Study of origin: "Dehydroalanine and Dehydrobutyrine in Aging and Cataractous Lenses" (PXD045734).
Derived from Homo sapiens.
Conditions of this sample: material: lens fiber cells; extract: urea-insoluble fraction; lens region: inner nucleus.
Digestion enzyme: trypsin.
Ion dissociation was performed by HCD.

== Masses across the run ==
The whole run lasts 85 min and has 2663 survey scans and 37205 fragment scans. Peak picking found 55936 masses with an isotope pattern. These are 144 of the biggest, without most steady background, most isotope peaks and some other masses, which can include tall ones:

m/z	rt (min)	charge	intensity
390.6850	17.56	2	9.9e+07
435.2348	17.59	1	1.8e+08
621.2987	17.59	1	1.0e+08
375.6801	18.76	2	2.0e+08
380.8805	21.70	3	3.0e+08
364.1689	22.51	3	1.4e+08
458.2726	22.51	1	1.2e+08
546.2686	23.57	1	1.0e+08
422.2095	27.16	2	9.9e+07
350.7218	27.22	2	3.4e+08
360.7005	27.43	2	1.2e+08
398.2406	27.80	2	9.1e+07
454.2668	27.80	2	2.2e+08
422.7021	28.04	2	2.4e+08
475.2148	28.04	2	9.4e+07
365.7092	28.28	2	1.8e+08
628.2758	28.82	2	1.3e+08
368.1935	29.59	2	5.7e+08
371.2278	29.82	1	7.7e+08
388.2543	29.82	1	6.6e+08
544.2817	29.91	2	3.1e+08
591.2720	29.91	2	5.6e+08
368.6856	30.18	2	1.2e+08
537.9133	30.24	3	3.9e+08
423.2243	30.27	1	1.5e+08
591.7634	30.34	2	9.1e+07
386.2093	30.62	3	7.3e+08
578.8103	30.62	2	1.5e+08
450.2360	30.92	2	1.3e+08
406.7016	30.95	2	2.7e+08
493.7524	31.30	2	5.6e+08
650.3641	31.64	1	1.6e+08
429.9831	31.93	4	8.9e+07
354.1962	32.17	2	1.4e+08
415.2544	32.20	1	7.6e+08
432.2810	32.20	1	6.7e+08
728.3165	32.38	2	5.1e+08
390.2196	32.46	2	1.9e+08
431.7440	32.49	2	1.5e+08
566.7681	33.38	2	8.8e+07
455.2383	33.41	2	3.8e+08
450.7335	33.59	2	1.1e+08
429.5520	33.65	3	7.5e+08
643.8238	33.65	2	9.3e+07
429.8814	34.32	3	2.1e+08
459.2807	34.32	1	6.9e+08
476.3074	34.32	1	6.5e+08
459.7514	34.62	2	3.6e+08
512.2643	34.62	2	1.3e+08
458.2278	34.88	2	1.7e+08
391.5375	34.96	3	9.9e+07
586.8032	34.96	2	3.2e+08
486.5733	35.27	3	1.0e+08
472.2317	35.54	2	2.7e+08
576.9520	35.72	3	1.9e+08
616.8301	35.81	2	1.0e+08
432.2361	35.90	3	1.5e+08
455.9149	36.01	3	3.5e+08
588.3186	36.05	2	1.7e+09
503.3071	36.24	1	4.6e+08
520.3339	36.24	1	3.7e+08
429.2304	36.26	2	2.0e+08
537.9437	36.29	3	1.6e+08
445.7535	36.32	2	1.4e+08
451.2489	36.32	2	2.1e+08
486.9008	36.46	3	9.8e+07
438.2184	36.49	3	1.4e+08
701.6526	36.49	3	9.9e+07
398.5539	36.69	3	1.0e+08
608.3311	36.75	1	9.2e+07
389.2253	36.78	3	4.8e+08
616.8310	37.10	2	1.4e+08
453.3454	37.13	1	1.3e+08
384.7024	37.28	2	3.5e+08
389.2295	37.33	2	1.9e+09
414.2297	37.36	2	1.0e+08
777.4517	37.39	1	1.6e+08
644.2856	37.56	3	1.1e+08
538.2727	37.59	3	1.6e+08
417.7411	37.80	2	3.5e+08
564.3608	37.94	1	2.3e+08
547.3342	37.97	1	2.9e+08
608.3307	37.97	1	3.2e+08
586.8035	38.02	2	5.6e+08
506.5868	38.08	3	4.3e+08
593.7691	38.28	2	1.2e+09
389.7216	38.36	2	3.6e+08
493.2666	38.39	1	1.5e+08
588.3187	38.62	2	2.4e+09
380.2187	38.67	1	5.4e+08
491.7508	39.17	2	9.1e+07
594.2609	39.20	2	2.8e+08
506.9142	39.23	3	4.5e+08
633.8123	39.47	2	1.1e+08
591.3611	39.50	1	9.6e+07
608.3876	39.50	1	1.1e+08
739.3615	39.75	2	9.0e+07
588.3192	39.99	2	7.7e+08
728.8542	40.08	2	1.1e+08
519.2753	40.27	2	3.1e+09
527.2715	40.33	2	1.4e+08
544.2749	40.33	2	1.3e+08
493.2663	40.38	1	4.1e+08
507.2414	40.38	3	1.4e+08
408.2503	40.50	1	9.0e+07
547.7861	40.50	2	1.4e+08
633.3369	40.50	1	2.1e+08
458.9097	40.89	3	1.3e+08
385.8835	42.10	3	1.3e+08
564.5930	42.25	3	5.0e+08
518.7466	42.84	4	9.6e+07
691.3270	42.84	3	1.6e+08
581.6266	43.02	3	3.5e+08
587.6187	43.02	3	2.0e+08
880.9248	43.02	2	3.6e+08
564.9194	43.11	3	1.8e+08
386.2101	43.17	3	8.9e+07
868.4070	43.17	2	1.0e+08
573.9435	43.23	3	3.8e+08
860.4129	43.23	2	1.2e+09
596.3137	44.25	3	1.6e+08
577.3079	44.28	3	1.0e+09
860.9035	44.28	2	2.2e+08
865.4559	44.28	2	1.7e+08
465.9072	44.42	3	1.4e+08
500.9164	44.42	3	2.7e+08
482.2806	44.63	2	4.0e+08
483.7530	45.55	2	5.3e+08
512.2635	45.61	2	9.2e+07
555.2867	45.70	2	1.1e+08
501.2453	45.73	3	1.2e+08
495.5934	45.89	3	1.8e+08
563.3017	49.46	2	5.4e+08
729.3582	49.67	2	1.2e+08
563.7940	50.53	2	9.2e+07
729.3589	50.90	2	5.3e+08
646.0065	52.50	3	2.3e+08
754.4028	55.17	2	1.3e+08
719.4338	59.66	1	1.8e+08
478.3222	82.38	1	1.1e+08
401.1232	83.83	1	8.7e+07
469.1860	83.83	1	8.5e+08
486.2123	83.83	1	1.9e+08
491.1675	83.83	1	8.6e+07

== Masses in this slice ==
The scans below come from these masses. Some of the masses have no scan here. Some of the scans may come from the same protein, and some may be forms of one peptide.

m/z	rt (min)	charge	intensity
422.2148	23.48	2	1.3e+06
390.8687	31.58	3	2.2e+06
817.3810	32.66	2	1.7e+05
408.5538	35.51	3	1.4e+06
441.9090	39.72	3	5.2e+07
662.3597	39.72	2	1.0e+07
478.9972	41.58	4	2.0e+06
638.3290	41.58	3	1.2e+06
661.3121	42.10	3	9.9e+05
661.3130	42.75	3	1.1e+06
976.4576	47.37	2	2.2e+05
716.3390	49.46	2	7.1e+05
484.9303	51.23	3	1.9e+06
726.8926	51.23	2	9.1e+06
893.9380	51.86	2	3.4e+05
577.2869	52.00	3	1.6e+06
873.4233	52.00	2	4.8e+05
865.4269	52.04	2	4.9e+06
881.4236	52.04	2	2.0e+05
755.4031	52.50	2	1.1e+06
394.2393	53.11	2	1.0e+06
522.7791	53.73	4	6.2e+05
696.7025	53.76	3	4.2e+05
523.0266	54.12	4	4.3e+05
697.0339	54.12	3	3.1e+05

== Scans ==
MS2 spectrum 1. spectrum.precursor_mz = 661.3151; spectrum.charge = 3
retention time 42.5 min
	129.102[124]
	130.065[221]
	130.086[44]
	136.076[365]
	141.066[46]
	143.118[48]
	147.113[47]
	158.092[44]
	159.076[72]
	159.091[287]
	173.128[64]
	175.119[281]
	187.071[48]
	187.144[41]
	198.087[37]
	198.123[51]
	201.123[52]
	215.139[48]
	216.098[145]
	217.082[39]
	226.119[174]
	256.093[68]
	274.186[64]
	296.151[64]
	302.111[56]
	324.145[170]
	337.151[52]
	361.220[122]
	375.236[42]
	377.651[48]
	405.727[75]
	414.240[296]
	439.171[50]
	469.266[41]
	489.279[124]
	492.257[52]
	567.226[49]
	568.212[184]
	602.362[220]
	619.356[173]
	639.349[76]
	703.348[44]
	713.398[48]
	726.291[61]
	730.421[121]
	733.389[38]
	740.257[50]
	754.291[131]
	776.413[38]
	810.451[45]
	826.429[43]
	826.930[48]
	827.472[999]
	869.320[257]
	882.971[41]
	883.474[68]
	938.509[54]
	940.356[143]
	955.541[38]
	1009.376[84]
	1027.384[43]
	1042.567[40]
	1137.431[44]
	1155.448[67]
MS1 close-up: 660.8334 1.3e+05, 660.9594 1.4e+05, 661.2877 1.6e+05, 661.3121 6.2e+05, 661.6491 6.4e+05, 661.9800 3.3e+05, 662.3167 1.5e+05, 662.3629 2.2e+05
Fragment annotation: y1 (175.119), y2 (274.186), y3 (361.220), y4 (489.279), y5 (602.362), y6 (730.421), y7 (827.472), y7^2 (414.240), y8 (955.541), y9 (1042.567), b2 (324.145), b3 (439.171), b4 (568.212), b5 (754.291), b5^2 (377.651), b6 (869.320), b7 (940.356), b8 (1027.384), b9 (1155.448), y1-17 (158.092), y6-17 (713.398), y7-17 (810.451), y7-17^2 (405.727), y8-17 (938.509), y8-18^2 (469.266), b8-18 (1009.376), b9-18 (1137.431), a2 (296.151), int AS-18 (141.066), int AS (159.076), int DA (187.071), int SQ-18 (198.087), int QP-28 (198.123), int SQ (216.098), int QP (226.119), int WN[Deamidated] (302.111), immonium W (159.091)
Rank 1: HWN[Deamidated]EWDASQPQLQSVR [confident, 99%]
Protein: Beta-crystallin B3 (CRYBB3, P26998)

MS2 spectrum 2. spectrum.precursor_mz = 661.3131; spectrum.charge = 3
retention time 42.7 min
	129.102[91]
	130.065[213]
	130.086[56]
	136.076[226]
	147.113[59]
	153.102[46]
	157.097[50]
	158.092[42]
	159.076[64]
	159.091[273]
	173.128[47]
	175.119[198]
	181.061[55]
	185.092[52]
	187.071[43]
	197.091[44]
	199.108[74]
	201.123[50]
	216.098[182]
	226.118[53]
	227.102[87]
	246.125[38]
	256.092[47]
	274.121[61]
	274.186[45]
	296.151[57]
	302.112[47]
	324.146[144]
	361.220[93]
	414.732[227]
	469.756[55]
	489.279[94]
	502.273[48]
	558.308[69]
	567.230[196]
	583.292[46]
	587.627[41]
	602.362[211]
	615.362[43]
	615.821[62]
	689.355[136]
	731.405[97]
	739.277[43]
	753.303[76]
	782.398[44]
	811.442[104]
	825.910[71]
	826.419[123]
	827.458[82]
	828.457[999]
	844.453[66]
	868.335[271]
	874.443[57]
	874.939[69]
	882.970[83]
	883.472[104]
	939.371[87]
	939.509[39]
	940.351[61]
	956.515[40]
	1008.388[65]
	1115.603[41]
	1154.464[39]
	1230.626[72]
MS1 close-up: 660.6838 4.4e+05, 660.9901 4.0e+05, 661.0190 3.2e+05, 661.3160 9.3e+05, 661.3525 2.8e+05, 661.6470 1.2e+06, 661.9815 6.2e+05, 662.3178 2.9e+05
The same precursor as scan 1 and at about the same time. A modification may sit on another residue here, which would move the fragments between the two sites. Shared peaks include scan 1's b2, y1, y2, y3, y4 and y5.
Fragment annotation: y1 (175.119), y2 (274.186), y3 (361.220), y4 (489.279), y5 (602.362), y6 (731.405), y7 (828.457), y7^2 (414.732), y8 (956.515), b2 (324.146), b4 (567.230), b5 (753.303), b6 (868.335), b7 (939.371), b9 (1154.464), y1-17 (158.092), y8-18^2 (469.756), b8-18 (1008.388), a2 (296.151), int AS (159.076), int DA (187.071), int PQ[Deamidated]-28 (199.108), int SQ (216.098), int QP (226.118), int PQ[Deamidated] (227.102), int WD-28 (274.121), int WD (302.112), immonium W (159.091)
Rank 1: HWNEWDASQPQ[Deamidated]LQSVR [confident, 99%]
Protein: Beta-crystallin B3 (CRYBB3, P26998)

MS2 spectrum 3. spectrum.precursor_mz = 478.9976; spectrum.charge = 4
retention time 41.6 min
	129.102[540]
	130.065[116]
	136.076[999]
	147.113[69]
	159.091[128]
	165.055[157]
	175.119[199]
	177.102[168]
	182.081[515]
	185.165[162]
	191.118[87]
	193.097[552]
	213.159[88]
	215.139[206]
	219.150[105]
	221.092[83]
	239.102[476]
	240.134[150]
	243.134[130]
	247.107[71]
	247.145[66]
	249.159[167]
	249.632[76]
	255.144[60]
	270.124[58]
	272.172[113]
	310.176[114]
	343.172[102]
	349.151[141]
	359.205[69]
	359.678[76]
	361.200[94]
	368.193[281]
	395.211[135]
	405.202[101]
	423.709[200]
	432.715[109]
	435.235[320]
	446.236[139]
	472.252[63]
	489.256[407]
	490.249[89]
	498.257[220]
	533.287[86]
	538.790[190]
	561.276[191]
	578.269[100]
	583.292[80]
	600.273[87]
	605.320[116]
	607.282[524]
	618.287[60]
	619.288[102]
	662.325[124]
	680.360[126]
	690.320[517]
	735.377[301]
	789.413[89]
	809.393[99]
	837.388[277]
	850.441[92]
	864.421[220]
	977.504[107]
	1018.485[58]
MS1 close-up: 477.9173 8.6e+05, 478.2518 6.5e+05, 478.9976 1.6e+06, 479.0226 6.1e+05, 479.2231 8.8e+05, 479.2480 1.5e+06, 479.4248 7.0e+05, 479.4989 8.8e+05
Fragment annotation: y1 (175.119), y2 (272.172), y3 (435.235), y5 (607.282), y6 (735.377), y6^2 (368.193), y7 (864.421), y7^2 (432.715), y8 (977.504), y8^2 (489.256), y9^2 (538.790), b5 (561.276), b6 (690.320), b7 (837.388), y2-17 (255.144), y6-17^2 (359.678), y7-18^2 (423.709), a2 (191.118), a6 (662.325), a7 (809.393), int VL-28 (185.165), int VL (213.159), int LE-28 (215.139), int FV-28 (219.150), int LE (243.134), int FV (247.145), int RGE (343.172), int FRG (361.200), immonium Y (136.076)
Rank 1: AFRGEQ[Deamidated]FVLEKGDYPR [confident, 99%]
Protein: Beta-crystallin B3 (CRYBB3, P26998)

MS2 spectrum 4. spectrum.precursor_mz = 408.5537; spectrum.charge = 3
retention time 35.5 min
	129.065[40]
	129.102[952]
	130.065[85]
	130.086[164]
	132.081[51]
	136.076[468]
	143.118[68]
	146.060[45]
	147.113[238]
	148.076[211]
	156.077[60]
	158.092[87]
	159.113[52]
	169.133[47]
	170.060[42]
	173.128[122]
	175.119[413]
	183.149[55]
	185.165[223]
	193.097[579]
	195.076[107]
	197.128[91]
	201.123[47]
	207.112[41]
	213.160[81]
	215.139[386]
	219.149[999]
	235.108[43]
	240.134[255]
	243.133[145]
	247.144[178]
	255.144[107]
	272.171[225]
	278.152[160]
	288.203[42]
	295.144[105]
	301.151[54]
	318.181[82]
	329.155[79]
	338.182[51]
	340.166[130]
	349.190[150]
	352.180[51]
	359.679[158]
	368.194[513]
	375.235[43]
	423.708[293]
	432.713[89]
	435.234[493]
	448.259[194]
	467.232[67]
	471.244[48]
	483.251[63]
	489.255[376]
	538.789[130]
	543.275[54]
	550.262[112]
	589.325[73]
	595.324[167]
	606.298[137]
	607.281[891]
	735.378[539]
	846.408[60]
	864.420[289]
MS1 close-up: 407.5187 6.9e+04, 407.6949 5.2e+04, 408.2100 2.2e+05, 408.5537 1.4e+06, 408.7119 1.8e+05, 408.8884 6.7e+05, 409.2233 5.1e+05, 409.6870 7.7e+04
Against scan 3, this peptide measures about 689.32 Da lighter. The peaks in common include that scan's y3, y5, y6, y6^2, y7, y7^2, y8^2 and y9^2.
Fragment annotation: y1 (175.119), y2 (272.171), y3 (435.234), y4 (550.262), y5 (607.281), y6 (735.378), y6^2 (368.194), y7 (864.420), y7^2 (432.713), y8^2 (489.255), y9^2 (538.789), b2 (247.144), y1-17 (158.092), y2-17 (255.144), y6-17^2 (359.679), y7-18 (846.408), y7-18^2 (423.708), a2 (219.149), int VL-28 (185.165), int VL (213.160), int LE-28 (215.139), int LE (243.133), int KGD (301.151), immonium Y (136.076)
Rank 1: FVLEKGDYPR [confident, 99%]
Protein: Beta-crystallin B3 (CRYBB3, P26998)

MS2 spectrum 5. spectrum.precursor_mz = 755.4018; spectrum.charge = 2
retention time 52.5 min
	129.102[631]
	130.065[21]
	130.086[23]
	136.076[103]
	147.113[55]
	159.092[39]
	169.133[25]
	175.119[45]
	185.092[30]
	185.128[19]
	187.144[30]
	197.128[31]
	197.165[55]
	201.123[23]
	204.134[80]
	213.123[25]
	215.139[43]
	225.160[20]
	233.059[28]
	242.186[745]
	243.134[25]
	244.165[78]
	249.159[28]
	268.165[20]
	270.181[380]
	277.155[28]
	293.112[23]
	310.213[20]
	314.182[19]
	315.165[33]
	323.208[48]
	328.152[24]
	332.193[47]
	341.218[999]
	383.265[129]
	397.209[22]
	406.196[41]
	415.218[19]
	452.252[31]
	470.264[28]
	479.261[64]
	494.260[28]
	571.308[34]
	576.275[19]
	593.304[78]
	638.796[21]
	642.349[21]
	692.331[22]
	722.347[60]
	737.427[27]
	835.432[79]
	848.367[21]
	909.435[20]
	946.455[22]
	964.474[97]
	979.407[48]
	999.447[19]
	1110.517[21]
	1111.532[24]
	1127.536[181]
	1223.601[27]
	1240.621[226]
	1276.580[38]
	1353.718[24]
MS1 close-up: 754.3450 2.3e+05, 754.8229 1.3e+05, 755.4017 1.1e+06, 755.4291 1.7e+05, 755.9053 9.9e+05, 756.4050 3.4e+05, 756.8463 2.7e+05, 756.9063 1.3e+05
Fragment annotation: y1 (147.113), y2 (204.134), y3 (332.193), y4 (479.261), y5 (593.304), y6 (722.347), y7 (835.432), y8 (964.474), y9 (1127.536), y10 (1240.621), b2 (270.181), b3 (383.265), y1-17 (130.086), y3-18 (314.182), y3-17 (315.165), y5-17 (576.275), y8-18 (946.455), y9-17 (1110.517), y10-17 (1223.601), a1 (129.102), a2 (242.186), int EL-28 (215.139), int EL (243.134), int LY-28 (249.159), int LY (277.155), int YE (293.112), int LYE (406.196), immonium Y (136.076)
Rank 1: [Carbamidomethyl]-VILYELENFQGK [leaning, 70%]
Protein: Beta-crystallin B3 (CRYBB3, P26998), if the peptide is right

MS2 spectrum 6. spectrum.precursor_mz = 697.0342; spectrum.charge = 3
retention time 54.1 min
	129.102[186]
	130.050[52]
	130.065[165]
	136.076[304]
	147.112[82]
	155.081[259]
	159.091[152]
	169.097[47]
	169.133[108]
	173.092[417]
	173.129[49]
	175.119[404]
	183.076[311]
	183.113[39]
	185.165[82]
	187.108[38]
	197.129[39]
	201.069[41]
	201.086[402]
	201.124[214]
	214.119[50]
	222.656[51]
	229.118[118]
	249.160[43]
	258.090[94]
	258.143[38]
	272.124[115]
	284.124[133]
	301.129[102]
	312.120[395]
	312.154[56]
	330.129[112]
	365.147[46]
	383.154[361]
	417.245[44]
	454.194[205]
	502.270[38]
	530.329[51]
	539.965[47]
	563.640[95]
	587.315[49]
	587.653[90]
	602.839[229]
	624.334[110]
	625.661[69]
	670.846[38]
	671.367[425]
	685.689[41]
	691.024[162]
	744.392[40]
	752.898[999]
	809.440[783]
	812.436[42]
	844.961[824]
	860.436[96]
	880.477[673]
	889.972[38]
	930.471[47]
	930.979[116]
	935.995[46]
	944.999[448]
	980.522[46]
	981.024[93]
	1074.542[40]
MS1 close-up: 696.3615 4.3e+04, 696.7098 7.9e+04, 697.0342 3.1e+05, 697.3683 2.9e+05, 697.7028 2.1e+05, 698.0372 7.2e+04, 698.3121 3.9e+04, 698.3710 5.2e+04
Fragment annotation: y1 (175.119), y3^2 (222.656), y9^2 (602.839), y10^2 (671.367), y11^2 (752.898), y12^2 (809.440), y13^2 (844.961), y14^2 (880.477), y15^2 (944.999), y16^2 (980.522), b2 (201.086), b3 (330.129), y11-17^2 (744.392), y15-18^2 (935.995), b2-18 (183.076), b3-18 (312.120), b4-18 (383.154), b5-18 (454.194), a2 (173.092), prec-18^3 (691.024), int AEA (272.124), int YH (301.129), immonium Y (136.076), y16^2 isotope (981.024)
Rank 1: EAEAAIYHLQ[Deamidated]LFEELRR [fairly confident, 85%]
Protein: Pyruvate kinase PKM (PKM, P14618)

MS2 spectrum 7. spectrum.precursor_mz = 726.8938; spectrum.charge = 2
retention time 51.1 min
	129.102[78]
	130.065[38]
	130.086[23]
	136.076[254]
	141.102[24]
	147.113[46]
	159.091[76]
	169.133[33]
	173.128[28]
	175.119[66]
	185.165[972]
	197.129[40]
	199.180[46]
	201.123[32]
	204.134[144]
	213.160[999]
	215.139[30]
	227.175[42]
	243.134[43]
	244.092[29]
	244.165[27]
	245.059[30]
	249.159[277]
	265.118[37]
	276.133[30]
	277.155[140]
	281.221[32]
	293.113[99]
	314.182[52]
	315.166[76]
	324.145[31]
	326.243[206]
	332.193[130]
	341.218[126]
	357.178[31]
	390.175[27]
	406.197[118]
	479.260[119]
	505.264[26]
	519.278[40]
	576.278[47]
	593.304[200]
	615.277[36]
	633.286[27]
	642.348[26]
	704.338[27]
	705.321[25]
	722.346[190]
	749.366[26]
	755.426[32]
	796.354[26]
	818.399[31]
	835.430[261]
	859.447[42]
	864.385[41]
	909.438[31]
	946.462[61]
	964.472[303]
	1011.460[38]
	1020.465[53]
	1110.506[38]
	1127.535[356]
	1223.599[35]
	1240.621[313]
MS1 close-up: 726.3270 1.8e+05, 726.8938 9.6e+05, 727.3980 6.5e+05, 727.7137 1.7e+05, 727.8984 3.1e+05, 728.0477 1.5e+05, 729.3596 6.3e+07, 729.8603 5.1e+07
Fragment annotation: y1 (147.113), y2 (204.134), y3 (332.193), y4 (479.260), y5 (593.304), y6 (722.346), y7 (835.430), y8 (964.472), y9 (1127.535), y10 (1240.621), b2 (213.160), b3 (326.243), y1-18 (129.102), y1-17 (130.086), y3-18 (314.182), y3-17 (315.166), y5-17 (576.278), y6-18 (704.338), y6-17 (705.321), y7-17 (818.399), y8-18 (946.462), y9-17 (1110.506), y10-17 (1223.599), a2 (185.165), int IL-28 (199.180), int EL-28 (215.139), int IL (227.175), int EL (243.134), int EN (244.092), int LY-28 (249.159), int YE-28 (265.118), int FQ (276.133), int LY (277.155), int YE (293.113), int LEN (357.178), int NFQ (390.175), int LYE (406.197), int ILYE (519.278), immonium Y (136.076)
Rank 1: VILYELENFQGK [confident, 99%]
Protein: Beta-crystallin B3 (CRYBB3, P26998)

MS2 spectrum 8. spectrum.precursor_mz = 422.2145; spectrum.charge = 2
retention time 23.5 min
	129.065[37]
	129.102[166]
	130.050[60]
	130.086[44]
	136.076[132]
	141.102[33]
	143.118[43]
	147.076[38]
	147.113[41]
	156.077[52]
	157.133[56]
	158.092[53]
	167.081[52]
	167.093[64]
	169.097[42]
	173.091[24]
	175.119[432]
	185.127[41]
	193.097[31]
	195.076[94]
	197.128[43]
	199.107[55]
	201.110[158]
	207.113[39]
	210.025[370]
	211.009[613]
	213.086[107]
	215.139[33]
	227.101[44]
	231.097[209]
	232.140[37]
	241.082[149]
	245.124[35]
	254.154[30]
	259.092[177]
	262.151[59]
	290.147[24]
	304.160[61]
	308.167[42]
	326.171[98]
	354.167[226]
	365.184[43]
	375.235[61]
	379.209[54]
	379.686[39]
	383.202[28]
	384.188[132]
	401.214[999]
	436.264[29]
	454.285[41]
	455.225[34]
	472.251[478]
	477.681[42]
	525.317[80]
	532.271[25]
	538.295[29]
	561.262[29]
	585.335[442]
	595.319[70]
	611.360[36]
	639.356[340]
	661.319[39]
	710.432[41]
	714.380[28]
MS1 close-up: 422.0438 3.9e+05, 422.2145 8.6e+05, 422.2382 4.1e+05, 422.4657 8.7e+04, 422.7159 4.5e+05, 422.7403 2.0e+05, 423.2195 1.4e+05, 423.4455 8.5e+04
Fragment annotation: y1 (175.119), y2 (304.160), y3 (401.214), y4 (472.251), y5 (585.335), y6 (714.380), b2 (259.092), y1-17 (158.092), y3-18 (383.202), y3-17 (384.188), y4-17 (455.225), b2-18 (241.082), b3-18 (354.167), a2 (231.097), int AP-28 (141.102), int LA-28 (157.133), int AP (169.097), int LA (185.127), int PE-28 (199.107), int PE (227.101)
Rank 1: EELAPER [confident, 99%]
Protein: Betaine--homocysteine S-methyltransferase 1 (BHMT, Q93088) (or a close relative)

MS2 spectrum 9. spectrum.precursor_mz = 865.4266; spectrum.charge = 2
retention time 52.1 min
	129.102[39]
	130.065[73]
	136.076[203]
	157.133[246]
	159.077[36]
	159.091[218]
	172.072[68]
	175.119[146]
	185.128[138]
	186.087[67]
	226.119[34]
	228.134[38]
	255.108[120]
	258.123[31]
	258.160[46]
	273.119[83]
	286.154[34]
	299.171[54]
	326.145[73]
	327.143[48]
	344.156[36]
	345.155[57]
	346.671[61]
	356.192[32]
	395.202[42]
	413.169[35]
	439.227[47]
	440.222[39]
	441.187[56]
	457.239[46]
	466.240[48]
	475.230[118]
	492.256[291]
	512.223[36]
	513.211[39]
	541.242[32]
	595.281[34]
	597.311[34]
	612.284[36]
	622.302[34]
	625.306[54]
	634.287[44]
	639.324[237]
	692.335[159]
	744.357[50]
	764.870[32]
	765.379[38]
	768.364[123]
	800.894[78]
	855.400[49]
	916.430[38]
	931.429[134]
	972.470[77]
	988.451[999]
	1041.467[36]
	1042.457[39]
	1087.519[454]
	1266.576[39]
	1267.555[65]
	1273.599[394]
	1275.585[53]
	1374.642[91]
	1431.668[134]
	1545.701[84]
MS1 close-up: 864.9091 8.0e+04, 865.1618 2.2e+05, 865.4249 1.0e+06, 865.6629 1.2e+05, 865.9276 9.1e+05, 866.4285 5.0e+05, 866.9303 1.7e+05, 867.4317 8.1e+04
Fragment annotation: y1 (175.119), y3 (395.202), y4 (492.256), y5 (639.324), y6 (768.364), y7 (931.429), y8 (988.451), y9 (1087.519), y10 (1273.599), y11 (1374.642), y12 (1431.668), y13 (1545.701), b2 (185.128), b3 (299.171), b4 (356.192), b5 (457.239), y4-17 (475.230), y5-17 (622.302), b5-18 (439.227), b6-18 (625.306), a2 (157.133), int GT (159.077), int NG (172.072), int IN (228.134), int NGT-18 (255.108), int WV-28 (258.160), int NGT (273.119), int WV (286.154), int GTW-18 (327.143), int GTW (345.155), immonium Y (136.076), immonium W (159.091)
Rank 1: AINGTWVGYEFPGYR [confident, 99%]
Protein: Beta-crystallin B3 (CRYBB3, P26998)

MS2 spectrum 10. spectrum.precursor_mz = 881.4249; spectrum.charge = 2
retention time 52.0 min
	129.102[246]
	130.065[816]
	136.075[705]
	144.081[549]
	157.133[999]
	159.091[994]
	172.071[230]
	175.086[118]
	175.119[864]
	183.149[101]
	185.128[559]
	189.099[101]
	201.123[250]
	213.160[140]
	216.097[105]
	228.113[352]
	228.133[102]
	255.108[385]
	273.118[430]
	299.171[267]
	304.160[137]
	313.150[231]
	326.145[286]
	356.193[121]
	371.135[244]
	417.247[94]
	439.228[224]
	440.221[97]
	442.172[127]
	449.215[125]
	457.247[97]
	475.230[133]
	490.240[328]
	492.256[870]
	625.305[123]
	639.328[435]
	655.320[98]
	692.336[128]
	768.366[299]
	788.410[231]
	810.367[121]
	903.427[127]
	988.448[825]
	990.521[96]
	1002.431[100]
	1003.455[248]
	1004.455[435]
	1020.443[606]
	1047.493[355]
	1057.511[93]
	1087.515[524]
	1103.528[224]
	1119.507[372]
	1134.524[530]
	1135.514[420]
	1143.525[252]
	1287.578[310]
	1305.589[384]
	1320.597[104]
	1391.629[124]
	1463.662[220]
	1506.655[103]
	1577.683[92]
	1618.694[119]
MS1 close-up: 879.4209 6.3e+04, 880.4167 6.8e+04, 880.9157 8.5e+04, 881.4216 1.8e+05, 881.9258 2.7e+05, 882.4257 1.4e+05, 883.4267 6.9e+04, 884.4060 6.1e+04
Fragment annotation: y1 (175.119), y4 (492.256), y5 (639.328), y6 (768.366), y8 (988.448), y9 (1087.515), y10 (1305.589), y12 (1463.662), y13 (1577.683), b2 (185.128), b3 (299.171), b4 (356.193), b5 (457.247), y4-17 (475.230), y10-18 (1287.578), b5-18 (439.228), a2 (157.133), int NG (172.071), int IN (228.133), int NGT-18 (255.108), int NGT (273.118), immonium Y (136.075), immonium W (159.091)
Rank 1: AINGTW[Dioxidation]VGYEFPGYR [doubtful, 25%]
Protein: Beta-crystallin B3 (CRYBB3, P26998), if the peptide is right

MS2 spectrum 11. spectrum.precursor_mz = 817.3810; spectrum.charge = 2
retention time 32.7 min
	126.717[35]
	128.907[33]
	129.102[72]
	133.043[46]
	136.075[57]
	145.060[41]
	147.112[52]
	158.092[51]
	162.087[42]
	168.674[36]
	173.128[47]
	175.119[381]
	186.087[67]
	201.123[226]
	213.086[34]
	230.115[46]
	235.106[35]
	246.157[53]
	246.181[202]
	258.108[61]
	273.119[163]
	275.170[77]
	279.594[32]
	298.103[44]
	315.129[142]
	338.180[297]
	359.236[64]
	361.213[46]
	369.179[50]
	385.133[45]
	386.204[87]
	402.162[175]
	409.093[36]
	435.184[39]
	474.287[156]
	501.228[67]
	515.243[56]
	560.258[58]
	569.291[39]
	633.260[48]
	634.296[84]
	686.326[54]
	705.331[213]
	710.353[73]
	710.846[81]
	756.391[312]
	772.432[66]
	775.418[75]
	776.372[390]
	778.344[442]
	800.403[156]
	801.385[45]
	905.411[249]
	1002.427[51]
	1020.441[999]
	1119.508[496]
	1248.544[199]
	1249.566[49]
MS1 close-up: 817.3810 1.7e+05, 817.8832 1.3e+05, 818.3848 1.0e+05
Fragment annotation: y1 (175.119), y2 (246.157), y3 (359.236), y5 (634.296), y6 (705.331), y7 (776.372), y8 (905.411), y9 (1020.441), y10 (1119.508), y10^2 (560.258), y11 (1248.544), b2 (201.123), b4 (386.204), b5 (515.243), y1-17 (158.092), y9-18 (1002.427), b4-17 (369.179), a2 (173.128), int SG (145.060), int GQ (186.087), int QE-28 (230.115), int QE (258.108), int SGQ (273.119), int GQE (315.129), int SGQE (402.162), immonium C(cam) (133.043)
Rank 1: ISGQEVN[Deamidated]EAAC[Carbamidomethyl]DIAR [confident, 99%]
Protein: Betaine--homocysteine S-methyltransferase 1 (BHMT, Q93088)

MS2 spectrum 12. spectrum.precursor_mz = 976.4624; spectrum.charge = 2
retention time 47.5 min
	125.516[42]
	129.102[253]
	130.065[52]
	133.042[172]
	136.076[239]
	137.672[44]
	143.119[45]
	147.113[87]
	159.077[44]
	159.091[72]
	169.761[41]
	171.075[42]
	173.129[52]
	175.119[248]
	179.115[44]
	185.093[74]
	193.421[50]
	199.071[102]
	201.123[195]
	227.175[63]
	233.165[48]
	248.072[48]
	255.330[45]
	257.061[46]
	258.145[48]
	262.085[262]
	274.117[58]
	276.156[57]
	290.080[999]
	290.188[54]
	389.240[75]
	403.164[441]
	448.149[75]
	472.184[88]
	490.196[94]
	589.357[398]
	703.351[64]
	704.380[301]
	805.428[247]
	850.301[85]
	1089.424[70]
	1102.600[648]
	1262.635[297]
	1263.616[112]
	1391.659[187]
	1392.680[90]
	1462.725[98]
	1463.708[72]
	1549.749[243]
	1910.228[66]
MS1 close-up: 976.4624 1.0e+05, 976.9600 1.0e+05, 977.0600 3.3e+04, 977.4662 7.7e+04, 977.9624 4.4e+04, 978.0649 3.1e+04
Fragment annotation: y1 (147.113), y2 (276.156), y3 (389.240), y5 (589.357), y6 (704.380), y7 (805.428), y10 (1102.600), y11 (1262.635), y12 (1391.659), y13 (1462.725), y14 (1549.749), b2 (290.080), b3 (403.164), b4 (490.196), b7 (850.301), y1-18 (129.102), y2-18 (258.145), b4-18 (472.184), a1 (133.042), a2 (262.085), int SA (159.077), int LS-28 (173.129), int PS (185.093), int LS (201.123), int LL (227.175), int SAEC[Carbamidomethyl] (448.149)
Rank 1: C[Carbamidomethyl]ELSAEC[Carbamidomethyl]PSLTDSLLEK [confident, 99%]
Protein: Beta-crystallin B3 (CRYBB3, P26998)

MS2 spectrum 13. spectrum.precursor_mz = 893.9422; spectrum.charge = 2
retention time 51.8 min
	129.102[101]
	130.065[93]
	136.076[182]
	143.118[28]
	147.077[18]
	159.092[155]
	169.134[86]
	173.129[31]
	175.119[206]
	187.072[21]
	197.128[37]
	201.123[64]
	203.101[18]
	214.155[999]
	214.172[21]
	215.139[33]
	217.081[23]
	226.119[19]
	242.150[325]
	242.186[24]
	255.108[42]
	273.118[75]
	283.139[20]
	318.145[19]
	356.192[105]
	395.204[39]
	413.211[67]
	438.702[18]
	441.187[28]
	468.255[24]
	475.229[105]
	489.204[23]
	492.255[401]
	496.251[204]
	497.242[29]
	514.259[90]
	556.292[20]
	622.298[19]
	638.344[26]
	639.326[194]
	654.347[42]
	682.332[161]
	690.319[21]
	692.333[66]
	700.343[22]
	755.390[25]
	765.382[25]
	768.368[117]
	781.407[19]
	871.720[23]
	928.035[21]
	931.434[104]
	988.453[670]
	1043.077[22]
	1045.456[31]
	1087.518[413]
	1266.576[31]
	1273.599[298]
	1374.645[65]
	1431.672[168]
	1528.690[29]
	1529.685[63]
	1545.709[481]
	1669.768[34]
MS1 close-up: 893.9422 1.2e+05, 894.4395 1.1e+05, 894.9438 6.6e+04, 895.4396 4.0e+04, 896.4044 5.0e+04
Fragment annotation: y1 (175.119), y3 (395.204), y4 (492.255), y5 (639.326), y6 (768.368), y7 (931.434), y8 (988.453), y9 (1087.518), y10 (1273.599), y11 (1374.645), y12 (1431.672), y13 (1545.709), b2 (242.150), b3 (356.192), b4 (413.211), b5 (514.259), b6 (700.343), y4-17 (475.229), y5-17 (622.298), y13-17 (1528.690), b5-18 (496.251), b5-17 (497.242), b6-18 (682.332), b7-18 (781.407), a2 (214.155), int NGT-18 (255.108), int NGT (273.118), int PGY (318.145), immonium Y (136.076), immonium W (159.092)
Rank 1: [Carbamidomethyl]-AINGTWVGYEFPGYR [doubtful, 35%]
Protein: Beta-crystallin B3 (CRYBB3, P26998), if the peptide is right

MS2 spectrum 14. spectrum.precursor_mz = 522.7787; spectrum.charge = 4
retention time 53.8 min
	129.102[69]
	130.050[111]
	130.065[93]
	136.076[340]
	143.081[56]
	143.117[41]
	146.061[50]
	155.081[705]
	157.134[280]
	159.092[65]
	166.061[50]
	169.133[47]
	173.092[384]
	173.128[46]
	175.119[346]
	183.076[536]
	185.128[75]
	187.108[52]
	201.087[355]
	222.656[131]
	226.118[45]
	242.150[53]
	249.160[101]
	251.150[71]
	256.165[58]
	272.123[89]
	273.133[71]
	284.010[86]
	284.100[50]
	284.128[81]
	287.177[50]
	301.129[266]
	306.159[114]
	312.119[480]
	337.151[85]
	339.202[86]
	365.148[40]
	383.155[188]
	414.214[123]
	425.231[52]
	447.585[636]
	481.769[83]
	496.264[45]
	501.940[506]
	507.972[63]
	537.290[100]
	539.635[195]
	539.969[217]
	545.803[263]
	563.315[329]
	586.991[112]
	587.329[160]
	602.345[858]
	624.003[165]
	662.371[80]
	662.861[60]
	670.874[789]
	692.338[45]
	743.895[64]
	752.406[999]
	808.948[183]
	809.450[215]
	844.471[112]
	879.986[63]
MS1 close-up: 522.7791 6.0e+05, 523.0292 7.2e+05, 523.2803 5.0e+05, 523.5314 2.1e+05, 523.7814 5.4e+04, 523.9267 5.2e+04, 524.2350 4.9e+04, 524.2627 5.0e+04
Compared with scan 6, the neutral mass is about 1.00 Da lighter. Recurring here: that scan's b2, y1 and y3^2. Shifted by that mass, divided by the ion's charge: that scan's y9^2 to 602.345, y10^2 to 670.874, y11^2 to 752.406, y12^2 to 808.948, y13^2 to 844.471.
Fragment annotation: y1 (175.119), y3^2 (222.656), y4^2 (287.177), y6^2 (425.231), y7^2 (481.769), y8^2 (545.803), y9^2 (602.345), y10^2 (670.874), y10^3 (447.585), y11^2 (752.406), y11^3 (501.940), y12^2 (808.948), y12^3 (539.635), y13^2 (844.471), y13^3 (563.315), y14^2 (879.986), y14^3 (586.991), b2 (201.087), y8-17^2 (537.290), y11-17^2 (743.895), b2-18 (183.076), b3-18 (312.119), b4-18 (383.155), a2 (173.092), int AA (143.081), int AI-28 (157.134), int AI (185.128), int LQ (242.150), int HL (251.150), int AAI (256.165), int AEA (272.123), int YH-28 (273.133), int YH (301.129), int IYH (414.214), immonium Y (136.076), y12^3 isotope (539.969), y14^3 isotope (587.329), y12^2 isotope (809.450)
Rank 1: EAEAAIYHLQLFEELRR [confident, 99%]
Protein: Pyruvate kinase PKM (PKM, P14618)

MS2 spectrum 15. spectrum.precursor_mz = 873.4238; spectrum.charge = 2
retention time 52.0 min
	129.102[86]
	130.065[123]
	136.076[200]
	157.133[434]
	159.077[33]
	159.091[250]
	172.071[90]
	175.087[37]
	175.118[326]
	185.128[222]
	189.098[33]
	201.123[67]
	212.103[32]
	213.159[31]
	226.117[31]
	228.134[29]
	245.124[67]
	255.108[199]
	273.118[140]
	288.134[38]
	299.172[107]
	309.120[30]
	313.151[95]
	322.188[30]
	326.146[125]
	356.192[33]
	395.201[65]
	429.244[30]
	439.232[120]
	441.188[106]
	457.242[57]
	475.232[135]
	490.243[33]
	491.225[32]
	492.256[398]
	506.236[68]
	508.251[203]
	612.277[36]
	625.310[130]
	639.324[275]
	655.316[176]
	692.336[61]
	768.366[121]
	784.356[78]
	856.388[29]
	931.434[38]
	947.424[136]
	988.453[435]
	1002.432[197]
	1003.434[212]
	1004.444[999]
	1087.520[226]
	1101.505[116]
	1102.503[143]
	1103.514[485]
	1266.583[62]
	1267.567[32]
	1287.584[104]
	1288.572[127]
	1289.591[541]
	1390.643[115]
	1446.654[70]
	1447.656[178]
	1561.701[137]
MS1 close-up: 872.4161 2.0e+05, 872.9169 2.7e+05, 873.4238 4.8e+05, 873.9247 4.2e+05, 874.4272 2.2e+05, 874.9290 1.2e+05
Compared with scan 9, this peptide measures about 15.99 Da heavier. The peaks in common include that scan's b2, b3, b4, b5, y1 and y3. Moved by the same mass: scan 9's y4 to 508.251, y5 to 655.316, y6 to 784.356, y7 to 947.424, y8 to 1004.444.
Fragment annotation: y1 (175.118), y3 (395.201), y4 (508.251), y5 (655.316), y6 (784.356), y7 (947.424), y8 (1004.444), y9 (1103.514), y10 (1289.591), y11 (1390.643), y12 (1447.656), y13 (1561.701), b2 (185.128), b3 (299.172), b4 (356.192), b5 (457.242), y4-18 (490.243), y4-17 (491.225), b5-18 (439.232), b6-18 (625.310), a2 (157.133), a5 (429.244), int GT (159.077), int NG (172.071), int IN (228.134), int NGT-18 (255.108), int NGT (273.118), int TW (288.134), int WVGY (506.236), immonium Y (136.076), immonium W (159.091)
Rank 1: AINGTWVGYEFP[Oxidation]GYR [leaning, 70%]
Protein: Beta-crystallin B3 (CRYBB3, P26998), if the peptide is right

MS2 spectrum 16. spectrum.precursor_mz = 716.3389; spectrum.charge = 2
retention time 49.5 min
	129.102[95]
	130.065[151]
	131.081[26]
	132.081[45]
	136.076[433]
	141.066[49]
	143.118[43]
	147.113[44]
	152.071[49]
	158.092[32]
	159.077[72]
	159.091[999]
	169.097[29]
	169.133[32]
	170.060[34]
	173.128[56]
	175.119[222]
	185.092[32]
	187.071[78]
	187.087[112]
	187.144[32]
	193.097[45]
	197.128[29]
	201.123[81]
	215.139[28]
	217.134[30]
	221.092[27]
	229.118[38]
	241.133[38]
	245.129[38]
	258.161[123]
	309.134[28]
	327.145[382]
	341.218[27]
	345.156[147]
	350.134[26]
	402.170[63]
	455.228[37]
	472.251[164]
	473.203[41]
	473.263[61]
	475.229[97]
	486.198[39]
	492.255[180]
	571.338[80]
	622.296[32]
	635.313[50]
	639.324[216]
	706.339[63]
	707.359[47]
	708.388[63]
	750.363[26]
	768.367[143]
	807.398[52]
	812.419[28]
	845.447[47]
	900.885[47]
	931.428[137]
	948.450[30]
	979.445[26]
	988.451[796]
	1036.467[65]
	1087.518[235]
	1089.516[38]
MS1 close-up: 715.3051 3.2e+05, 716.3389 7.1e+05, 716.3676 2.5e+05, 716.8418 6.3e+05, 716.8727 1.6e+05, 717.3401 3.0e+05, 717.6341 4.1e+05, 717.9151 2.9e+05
Compared with scan 9, this peptide measures about 298.18 Da lighter. Recurring here: scan 9's y1, y4, y5, y6, y7, y8 and y9.
Fragment annotation: y1 (175.119), y4 (492.255), y5 (639.324), y6 (768.367), y7 (931.428), y8 (988.451), y9 (1087.518), b2 (159.077), b3 (345.156), y1-17 (158.092), y4-17 (475.229), y5-17 (622.296), y6-18 (750.363), b2-18 (141.066), b3-18 (327.145), a2 (131.081), int GY-28 (193.097), int FP-28 (217.134), int GY (221.092), int FP (245.129), int GYE (350.134), immonium Y (136.076), immonium W (159.091)
Rank 1: GTWVGYEFPGYR [confident, 99%]
Protein: Beta-crystallin B3 (CRYBB3, P26998)

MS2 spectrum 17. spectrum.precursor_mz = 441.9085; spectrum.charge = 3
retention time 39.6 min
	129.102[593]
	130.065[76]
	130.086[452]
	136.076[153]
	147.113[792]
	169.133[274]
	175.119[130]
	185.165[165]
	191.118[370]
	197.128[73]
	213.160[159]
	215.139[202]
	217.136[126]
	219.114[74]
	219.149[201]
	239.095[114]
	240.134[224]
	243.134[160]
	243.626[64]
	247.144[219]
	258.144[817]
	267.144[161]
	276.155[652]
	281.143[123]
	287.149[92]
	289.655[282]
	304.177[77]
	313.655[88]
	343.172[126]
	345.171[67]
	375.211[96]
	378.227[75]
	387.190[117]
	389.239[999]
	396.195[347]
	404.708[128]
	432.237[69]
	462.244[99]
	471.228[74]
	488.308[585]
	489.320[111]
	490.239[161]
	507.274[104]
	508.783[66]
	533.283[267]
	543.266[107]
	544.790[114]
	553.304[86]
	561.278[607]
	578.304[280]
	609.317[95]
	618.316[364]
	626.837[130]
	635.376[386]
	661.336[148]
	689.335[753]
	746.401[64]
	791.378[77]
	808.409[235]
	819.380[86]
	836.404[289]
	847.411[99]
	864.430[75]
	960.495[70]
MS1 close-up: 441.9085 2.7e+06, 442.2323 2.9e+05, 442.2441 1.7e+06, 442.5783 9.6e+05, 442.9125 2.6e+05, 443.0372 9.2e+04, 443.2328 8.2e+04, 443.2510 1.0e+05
Fragment annotation: y1 (147.113), y2 (276.155), y3 (389.239), y4 (488.308), y5 (635.376), y9^2 (553.304), y10^2 (626.837), b2 (219.114), b3 (375.211), b4 (432.237), b5 (561.278), b5^2 (281.143), b6 (689.335), b6^2 (345.171), b7 (836.404), y1-18 (129.102), y1-17 (130.086), y2-18 (258.144), y6-17 (746.401), y9-17^2 (544.790), b5-18 (543.266), b7-17 (819.380), a2 (191.118), a5 (533.283), a7 (808.409), int VL-28 (185.165), int VL (213.160), int LE-28 (215.139), int FV-28 (219.149), int LE (243.134), int FV (247.144), int FR (304.177), int RGE (343.172), int RGEQ (471.228), int FRGE (490.239)
Rank 1: AFRGEQFVLEK [confident, 99%]
Protein: Beta-crystallin B3 (CRYBB3, P26998)

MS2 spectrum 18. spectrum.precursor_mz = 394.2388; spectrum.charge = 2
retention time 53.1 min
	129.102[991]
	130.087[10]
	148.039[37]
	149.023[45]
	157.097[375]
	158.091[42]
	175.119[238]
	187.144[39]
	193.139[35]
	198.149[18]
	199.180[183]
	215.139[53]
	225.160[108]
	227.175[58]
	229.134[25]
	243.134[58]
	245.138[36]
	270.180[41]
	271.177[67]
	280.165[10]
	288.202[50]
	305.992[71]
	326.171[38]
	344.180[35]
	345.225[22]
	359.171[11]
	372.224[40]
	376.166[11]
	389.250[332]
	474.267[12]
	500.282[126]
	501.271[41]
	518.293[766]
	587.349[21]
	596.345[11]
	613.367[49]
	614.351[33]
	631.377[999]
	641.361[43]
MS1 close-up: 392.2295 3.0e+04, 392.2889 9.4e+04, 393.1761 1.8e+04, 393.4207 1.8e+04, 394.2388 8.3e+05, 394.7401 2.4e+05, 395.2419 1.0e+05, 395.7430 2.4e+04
Fragment annotation: y5 (518.293), y6 (631.377), b1 (157.097), b2 (270.180), b6 (641.361), y1-17 (130.087), y5-18 (500.282), y5-17 (501.271), y6-18 (613.367), y6-17 (614.351), a1 (129.102)
Rank 1: [Carbamidomethyl]-VLGEKGK [tentative, 50%]; alternatively [Carbamidomethyl]-VLEGKGK [doubtful, 10%]
Protein: Pyruvate kinase PKM (PKM, P14618), if the peptide is right

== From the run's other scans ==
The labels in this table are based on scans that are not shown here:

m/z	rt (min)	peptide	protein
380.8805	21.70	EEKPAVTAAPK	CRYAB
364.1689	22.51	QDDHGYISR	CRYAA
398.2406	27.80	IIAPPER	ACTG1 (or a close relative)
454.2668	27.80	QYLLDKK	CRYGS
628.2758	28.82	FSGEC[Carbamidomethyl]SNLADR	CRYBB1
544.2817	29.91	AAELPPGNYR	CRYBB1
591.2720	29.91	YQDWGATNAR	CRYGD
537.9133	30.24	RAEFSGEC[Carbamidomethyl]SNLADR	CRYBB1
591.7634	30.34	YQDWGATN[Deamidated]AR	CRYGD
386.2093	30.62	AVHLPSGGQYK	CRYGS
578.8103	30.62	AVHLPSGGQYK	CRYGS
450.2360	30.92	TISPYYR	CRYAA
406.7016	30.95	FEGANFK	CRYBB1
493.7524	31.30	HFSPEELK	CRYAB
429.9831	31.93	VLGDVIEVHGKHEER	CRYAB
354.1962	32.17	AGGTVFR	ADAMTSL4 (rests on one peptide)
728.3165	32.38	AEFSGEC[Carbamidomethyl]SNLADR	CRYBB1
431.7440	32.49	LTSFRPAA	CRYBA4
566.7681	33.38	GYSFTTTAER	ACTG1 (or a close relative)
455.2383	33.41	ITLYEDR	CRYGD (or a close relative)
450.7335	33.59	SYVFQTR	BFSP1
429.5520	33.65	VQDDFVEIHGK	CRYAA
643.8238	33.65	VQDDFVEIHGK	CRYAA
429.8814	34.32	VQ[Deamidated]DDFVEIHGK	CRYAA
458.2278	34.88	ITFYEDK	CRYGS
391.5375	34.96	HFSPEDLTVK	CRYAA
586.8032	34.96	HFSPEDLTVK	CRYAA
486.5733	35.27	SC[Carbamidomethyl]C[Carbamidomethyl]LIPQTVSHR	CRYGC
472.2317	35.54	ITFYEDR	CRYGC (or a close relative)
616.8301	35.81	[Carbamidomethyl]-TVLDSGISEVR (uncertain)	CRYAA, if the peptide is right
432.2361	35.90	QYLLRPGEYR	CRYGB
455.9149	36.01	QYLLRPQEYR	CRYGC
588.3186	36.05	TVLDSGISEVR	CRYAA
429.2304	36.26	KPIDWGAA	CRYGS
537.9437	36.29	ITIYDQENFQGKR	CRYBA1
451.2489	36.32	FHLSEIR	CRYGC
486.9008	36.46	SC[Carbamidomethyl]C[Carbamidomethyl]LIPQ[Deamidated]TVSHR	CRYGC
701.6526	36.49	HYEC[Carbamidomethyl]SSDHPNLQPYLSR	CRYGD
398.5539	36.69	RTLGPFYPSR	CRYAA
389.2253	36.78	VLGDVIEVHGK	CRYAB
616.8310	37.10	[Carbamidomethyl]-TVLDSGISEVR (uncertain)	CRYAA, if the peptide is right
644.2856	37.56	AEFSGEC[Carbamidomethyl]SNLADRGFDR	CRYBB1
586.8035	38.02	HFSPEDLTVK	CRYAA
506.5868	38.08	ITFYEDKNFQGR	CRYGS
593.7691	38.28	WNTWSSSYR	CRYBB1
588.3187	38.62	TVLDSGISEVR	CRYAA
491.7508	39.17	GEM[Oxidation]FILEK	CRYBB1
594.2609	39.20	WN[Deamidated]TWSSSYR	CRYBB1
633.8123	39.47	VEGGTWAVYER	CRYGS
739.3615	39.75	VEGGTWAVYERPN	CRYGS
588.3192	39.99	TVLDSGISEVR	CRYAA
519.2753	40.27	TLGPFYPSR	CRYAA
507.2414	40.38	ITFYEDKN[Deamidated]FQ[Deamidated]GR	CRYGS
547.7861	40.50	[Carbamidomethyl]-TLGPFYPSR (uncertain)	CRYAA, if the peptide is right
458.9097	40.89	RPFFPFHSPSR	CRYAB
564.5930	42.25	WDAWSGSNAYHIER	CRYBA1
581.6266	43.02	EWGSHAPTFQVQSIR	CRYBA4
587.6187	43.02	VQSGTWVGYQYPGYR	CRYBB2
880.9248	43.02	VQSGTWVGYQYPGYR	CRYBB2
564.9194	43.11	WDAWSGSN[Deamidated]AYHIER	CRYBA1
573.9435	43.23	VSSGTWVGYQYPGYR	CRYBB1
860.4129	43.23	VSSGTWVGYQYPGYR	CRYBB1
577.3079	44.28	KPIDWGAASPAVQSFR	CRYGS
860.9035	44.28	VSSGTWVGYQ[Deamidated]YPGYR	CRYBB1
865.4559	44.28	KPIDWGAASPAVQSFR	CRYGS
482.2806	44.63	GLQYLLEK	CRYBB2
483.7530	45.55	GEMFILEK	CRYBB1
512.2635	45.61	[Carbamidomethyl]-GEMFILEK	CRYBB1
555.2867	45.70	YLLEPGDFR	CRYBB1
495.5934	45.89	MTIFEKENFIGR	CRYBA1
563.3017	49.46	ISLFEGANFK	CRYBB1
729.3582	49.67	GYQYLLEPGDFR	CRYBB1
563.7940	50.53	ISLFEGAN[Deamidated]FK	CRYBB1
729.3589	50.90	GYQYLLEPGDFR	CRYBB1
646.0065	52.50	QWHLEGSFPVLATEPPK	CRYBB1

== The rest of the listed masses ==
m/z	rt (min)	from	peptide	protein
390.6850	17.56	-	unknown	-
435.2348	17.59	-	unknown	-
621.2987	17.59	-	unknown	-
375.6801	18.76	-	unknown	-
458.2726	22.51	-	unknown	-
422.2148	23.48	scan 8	EELAPER	BHMT (or a close relative)
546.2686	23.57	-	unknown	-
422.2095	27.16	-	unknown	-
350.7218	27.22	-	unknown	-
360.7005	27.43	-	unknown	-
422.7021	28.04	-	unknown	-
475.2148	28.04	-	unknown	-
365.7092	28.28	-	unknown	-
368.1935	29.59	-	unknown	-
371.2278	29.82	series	probably an ethoxylated polymer, in a series 44.026 Da apart in neutral mass	-
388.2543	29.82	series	probably an ethoxylated polymer, in a series 44.026 Da apart in neutral mass	-
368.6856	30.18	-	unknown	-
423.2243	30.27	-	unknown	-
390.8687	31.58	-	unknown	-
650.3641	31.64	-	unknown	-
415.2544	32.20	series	probably an ethoxylated polymer, in a series 44.026 Da apart in neutral mass	-
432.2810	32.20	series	probably an ethoxylated polymer, in a series 44.026 Da apart in neutral mass	-
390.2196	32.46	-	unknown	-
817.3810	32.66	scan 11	ISGQEVN[Deamidated]EAAC[Carbamidomethyl]DIAR	BHMT
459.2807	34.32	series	probably an ethoxylated polymer, in a series 44.026 Da apart in neutral mass	-
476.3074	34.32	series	probably an ethoxylated polymer, in a series 44.026 Da apart in neutral mass	-
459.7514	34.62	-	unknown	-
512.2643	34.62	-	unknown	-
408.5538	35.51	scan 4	FVLEKGDYPR	CRYBB3
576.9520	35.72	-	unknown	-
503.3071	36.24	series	probably an ethoxylated polymer, in a series 44.026 Da apart in neutral mass	-
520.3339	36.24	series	probably an ethoxylated polymer, in a series 44.026 Da apart in neutral mass	-
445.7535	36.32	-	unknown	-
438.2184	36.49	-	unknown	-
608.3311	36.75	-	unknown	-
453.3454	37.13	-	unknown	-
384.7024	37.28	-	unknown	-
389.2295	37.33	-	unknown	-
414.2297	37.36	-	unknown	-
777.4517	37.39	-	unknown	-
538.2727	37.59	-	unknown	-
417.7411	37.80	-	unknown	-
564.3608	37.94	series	probably an ethoxylated polymer, in a series 44.026 Da apart in neutral mass	-
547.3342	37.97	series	probably an ethoxylated polymer, in a series 44.026 Da apart in neutral mass	-
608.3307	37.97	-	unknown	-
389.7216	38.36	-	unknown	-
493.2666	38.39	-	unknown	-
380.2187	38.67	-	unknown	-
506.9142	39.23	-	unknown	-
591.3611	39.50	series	probably an ethoxylated polymer, in a series 44.026 Da apart in neutral mass	-
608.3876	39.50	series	probably an ethoxylated polymer, in a series 44.026 Da apart in neutral mass	-
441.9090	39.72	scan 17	AFRGEQFVLEK	CRYBB3
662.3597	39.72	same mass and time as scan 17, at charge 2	AFRGEQFVLEK	CRYBB3
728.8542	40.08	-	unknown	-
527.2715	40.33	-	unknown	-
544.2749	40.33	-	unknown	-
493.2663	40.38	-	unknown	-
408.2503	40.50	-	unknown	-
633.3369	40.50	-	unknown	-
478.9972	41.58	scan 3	AFRGEQ[Deamidated]FVLEKGDYPR	CRYBB3
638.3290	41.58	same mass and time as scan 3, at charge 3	AFRGEQ[Deamidated]FVLEKGDYPR	CRYBB3
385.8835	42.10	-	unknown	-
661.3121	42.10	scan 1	HWN[Deamidated]EWDASQPQLQSVR	CRYBB3
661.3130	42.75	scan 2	HWNEWDASQPQ[Deamidated]LQSVR	CRYBB3
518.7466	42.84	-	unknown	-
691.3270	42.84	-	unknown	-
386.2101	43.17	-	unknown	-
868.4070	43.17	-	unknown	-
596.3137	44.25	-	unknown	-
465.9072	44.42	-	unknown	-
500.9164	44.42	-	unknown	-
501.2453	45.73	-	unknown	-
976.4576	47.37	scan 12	C[Carbamidomethyl]ELSAEC[Carbamidomethyl]PSLTDSLLEK	CRYBB3
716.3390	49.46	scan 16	GTWVGYEFPGYR	CRYBB3
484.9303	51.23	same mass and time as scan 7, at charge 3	VILYELENFQGK	CRYBB3
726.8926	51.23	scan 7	VILYELENFQGK	CRYBB3
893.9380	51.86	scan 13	[Carbamidomethyl]-AINGTWVGYEFPGYR (only a guess)	CRYBB3, if the peptide is right
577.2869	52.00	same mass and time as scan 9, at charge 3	AINGTWVGYEFPGYR	CRYBB3
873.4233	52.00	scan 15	AINGTWVGYEFP[Oxidation]GYR (uncertain)	CRYBB3, if the peptide is right
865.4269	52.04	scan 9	AINGTWVGYEFPGYR	CRYBB3
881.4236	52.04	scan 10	AINGTW[Dioxidation]VGYEFPGYR (only a guess)	CRYBB3, if the peptide is right
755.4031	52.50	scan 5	[Carbamidomethyl]-VILYELENFQGK (uncertain)	CRYBB3, if the peptide is right
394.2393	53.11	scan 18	[Carbamidomethyl]-VLGEKGK (uncertain)	PKM, if the peptide is right
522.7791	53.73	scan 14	EAEAAIYHLQLFEELRR	PKM
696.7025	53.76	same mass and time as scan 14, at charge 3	EAEAAIYHLQLFEELRR	PKM
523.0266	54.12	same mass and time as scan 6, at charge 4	EAEAAIYHLQ[Deamidated]LFEELRR	PKM
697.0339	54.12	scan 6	EAEAAIYHLQ[Deamidated]LFEELRR	PKM
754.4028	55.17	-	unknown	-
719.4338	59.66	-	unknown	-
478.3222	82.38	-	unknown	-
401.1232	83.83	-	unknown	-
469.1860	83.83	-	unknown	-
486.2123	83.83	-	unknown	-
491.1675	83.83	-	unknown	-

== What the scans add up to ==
- Scans 1, 2, 3, 4, 7, 9, 12, 16 and 17: 8 peptides of Beta-crystallin B3 (CRYBB3, P26998). These scans cover residues 26-37, 39-55, 73-88, 153-167 and 180-195 of its 211 residues. Scans 5, 10, 13 and 15 may belong here too.
- Scans 8 and 11: 2 peptides of Betaine--homocysteine S-methyltransferase 1 (BHMT, Q93088). These scans cover residues 94-108 and 312-318 of its 406 residues. 1 of the peptides could also come from a close relative.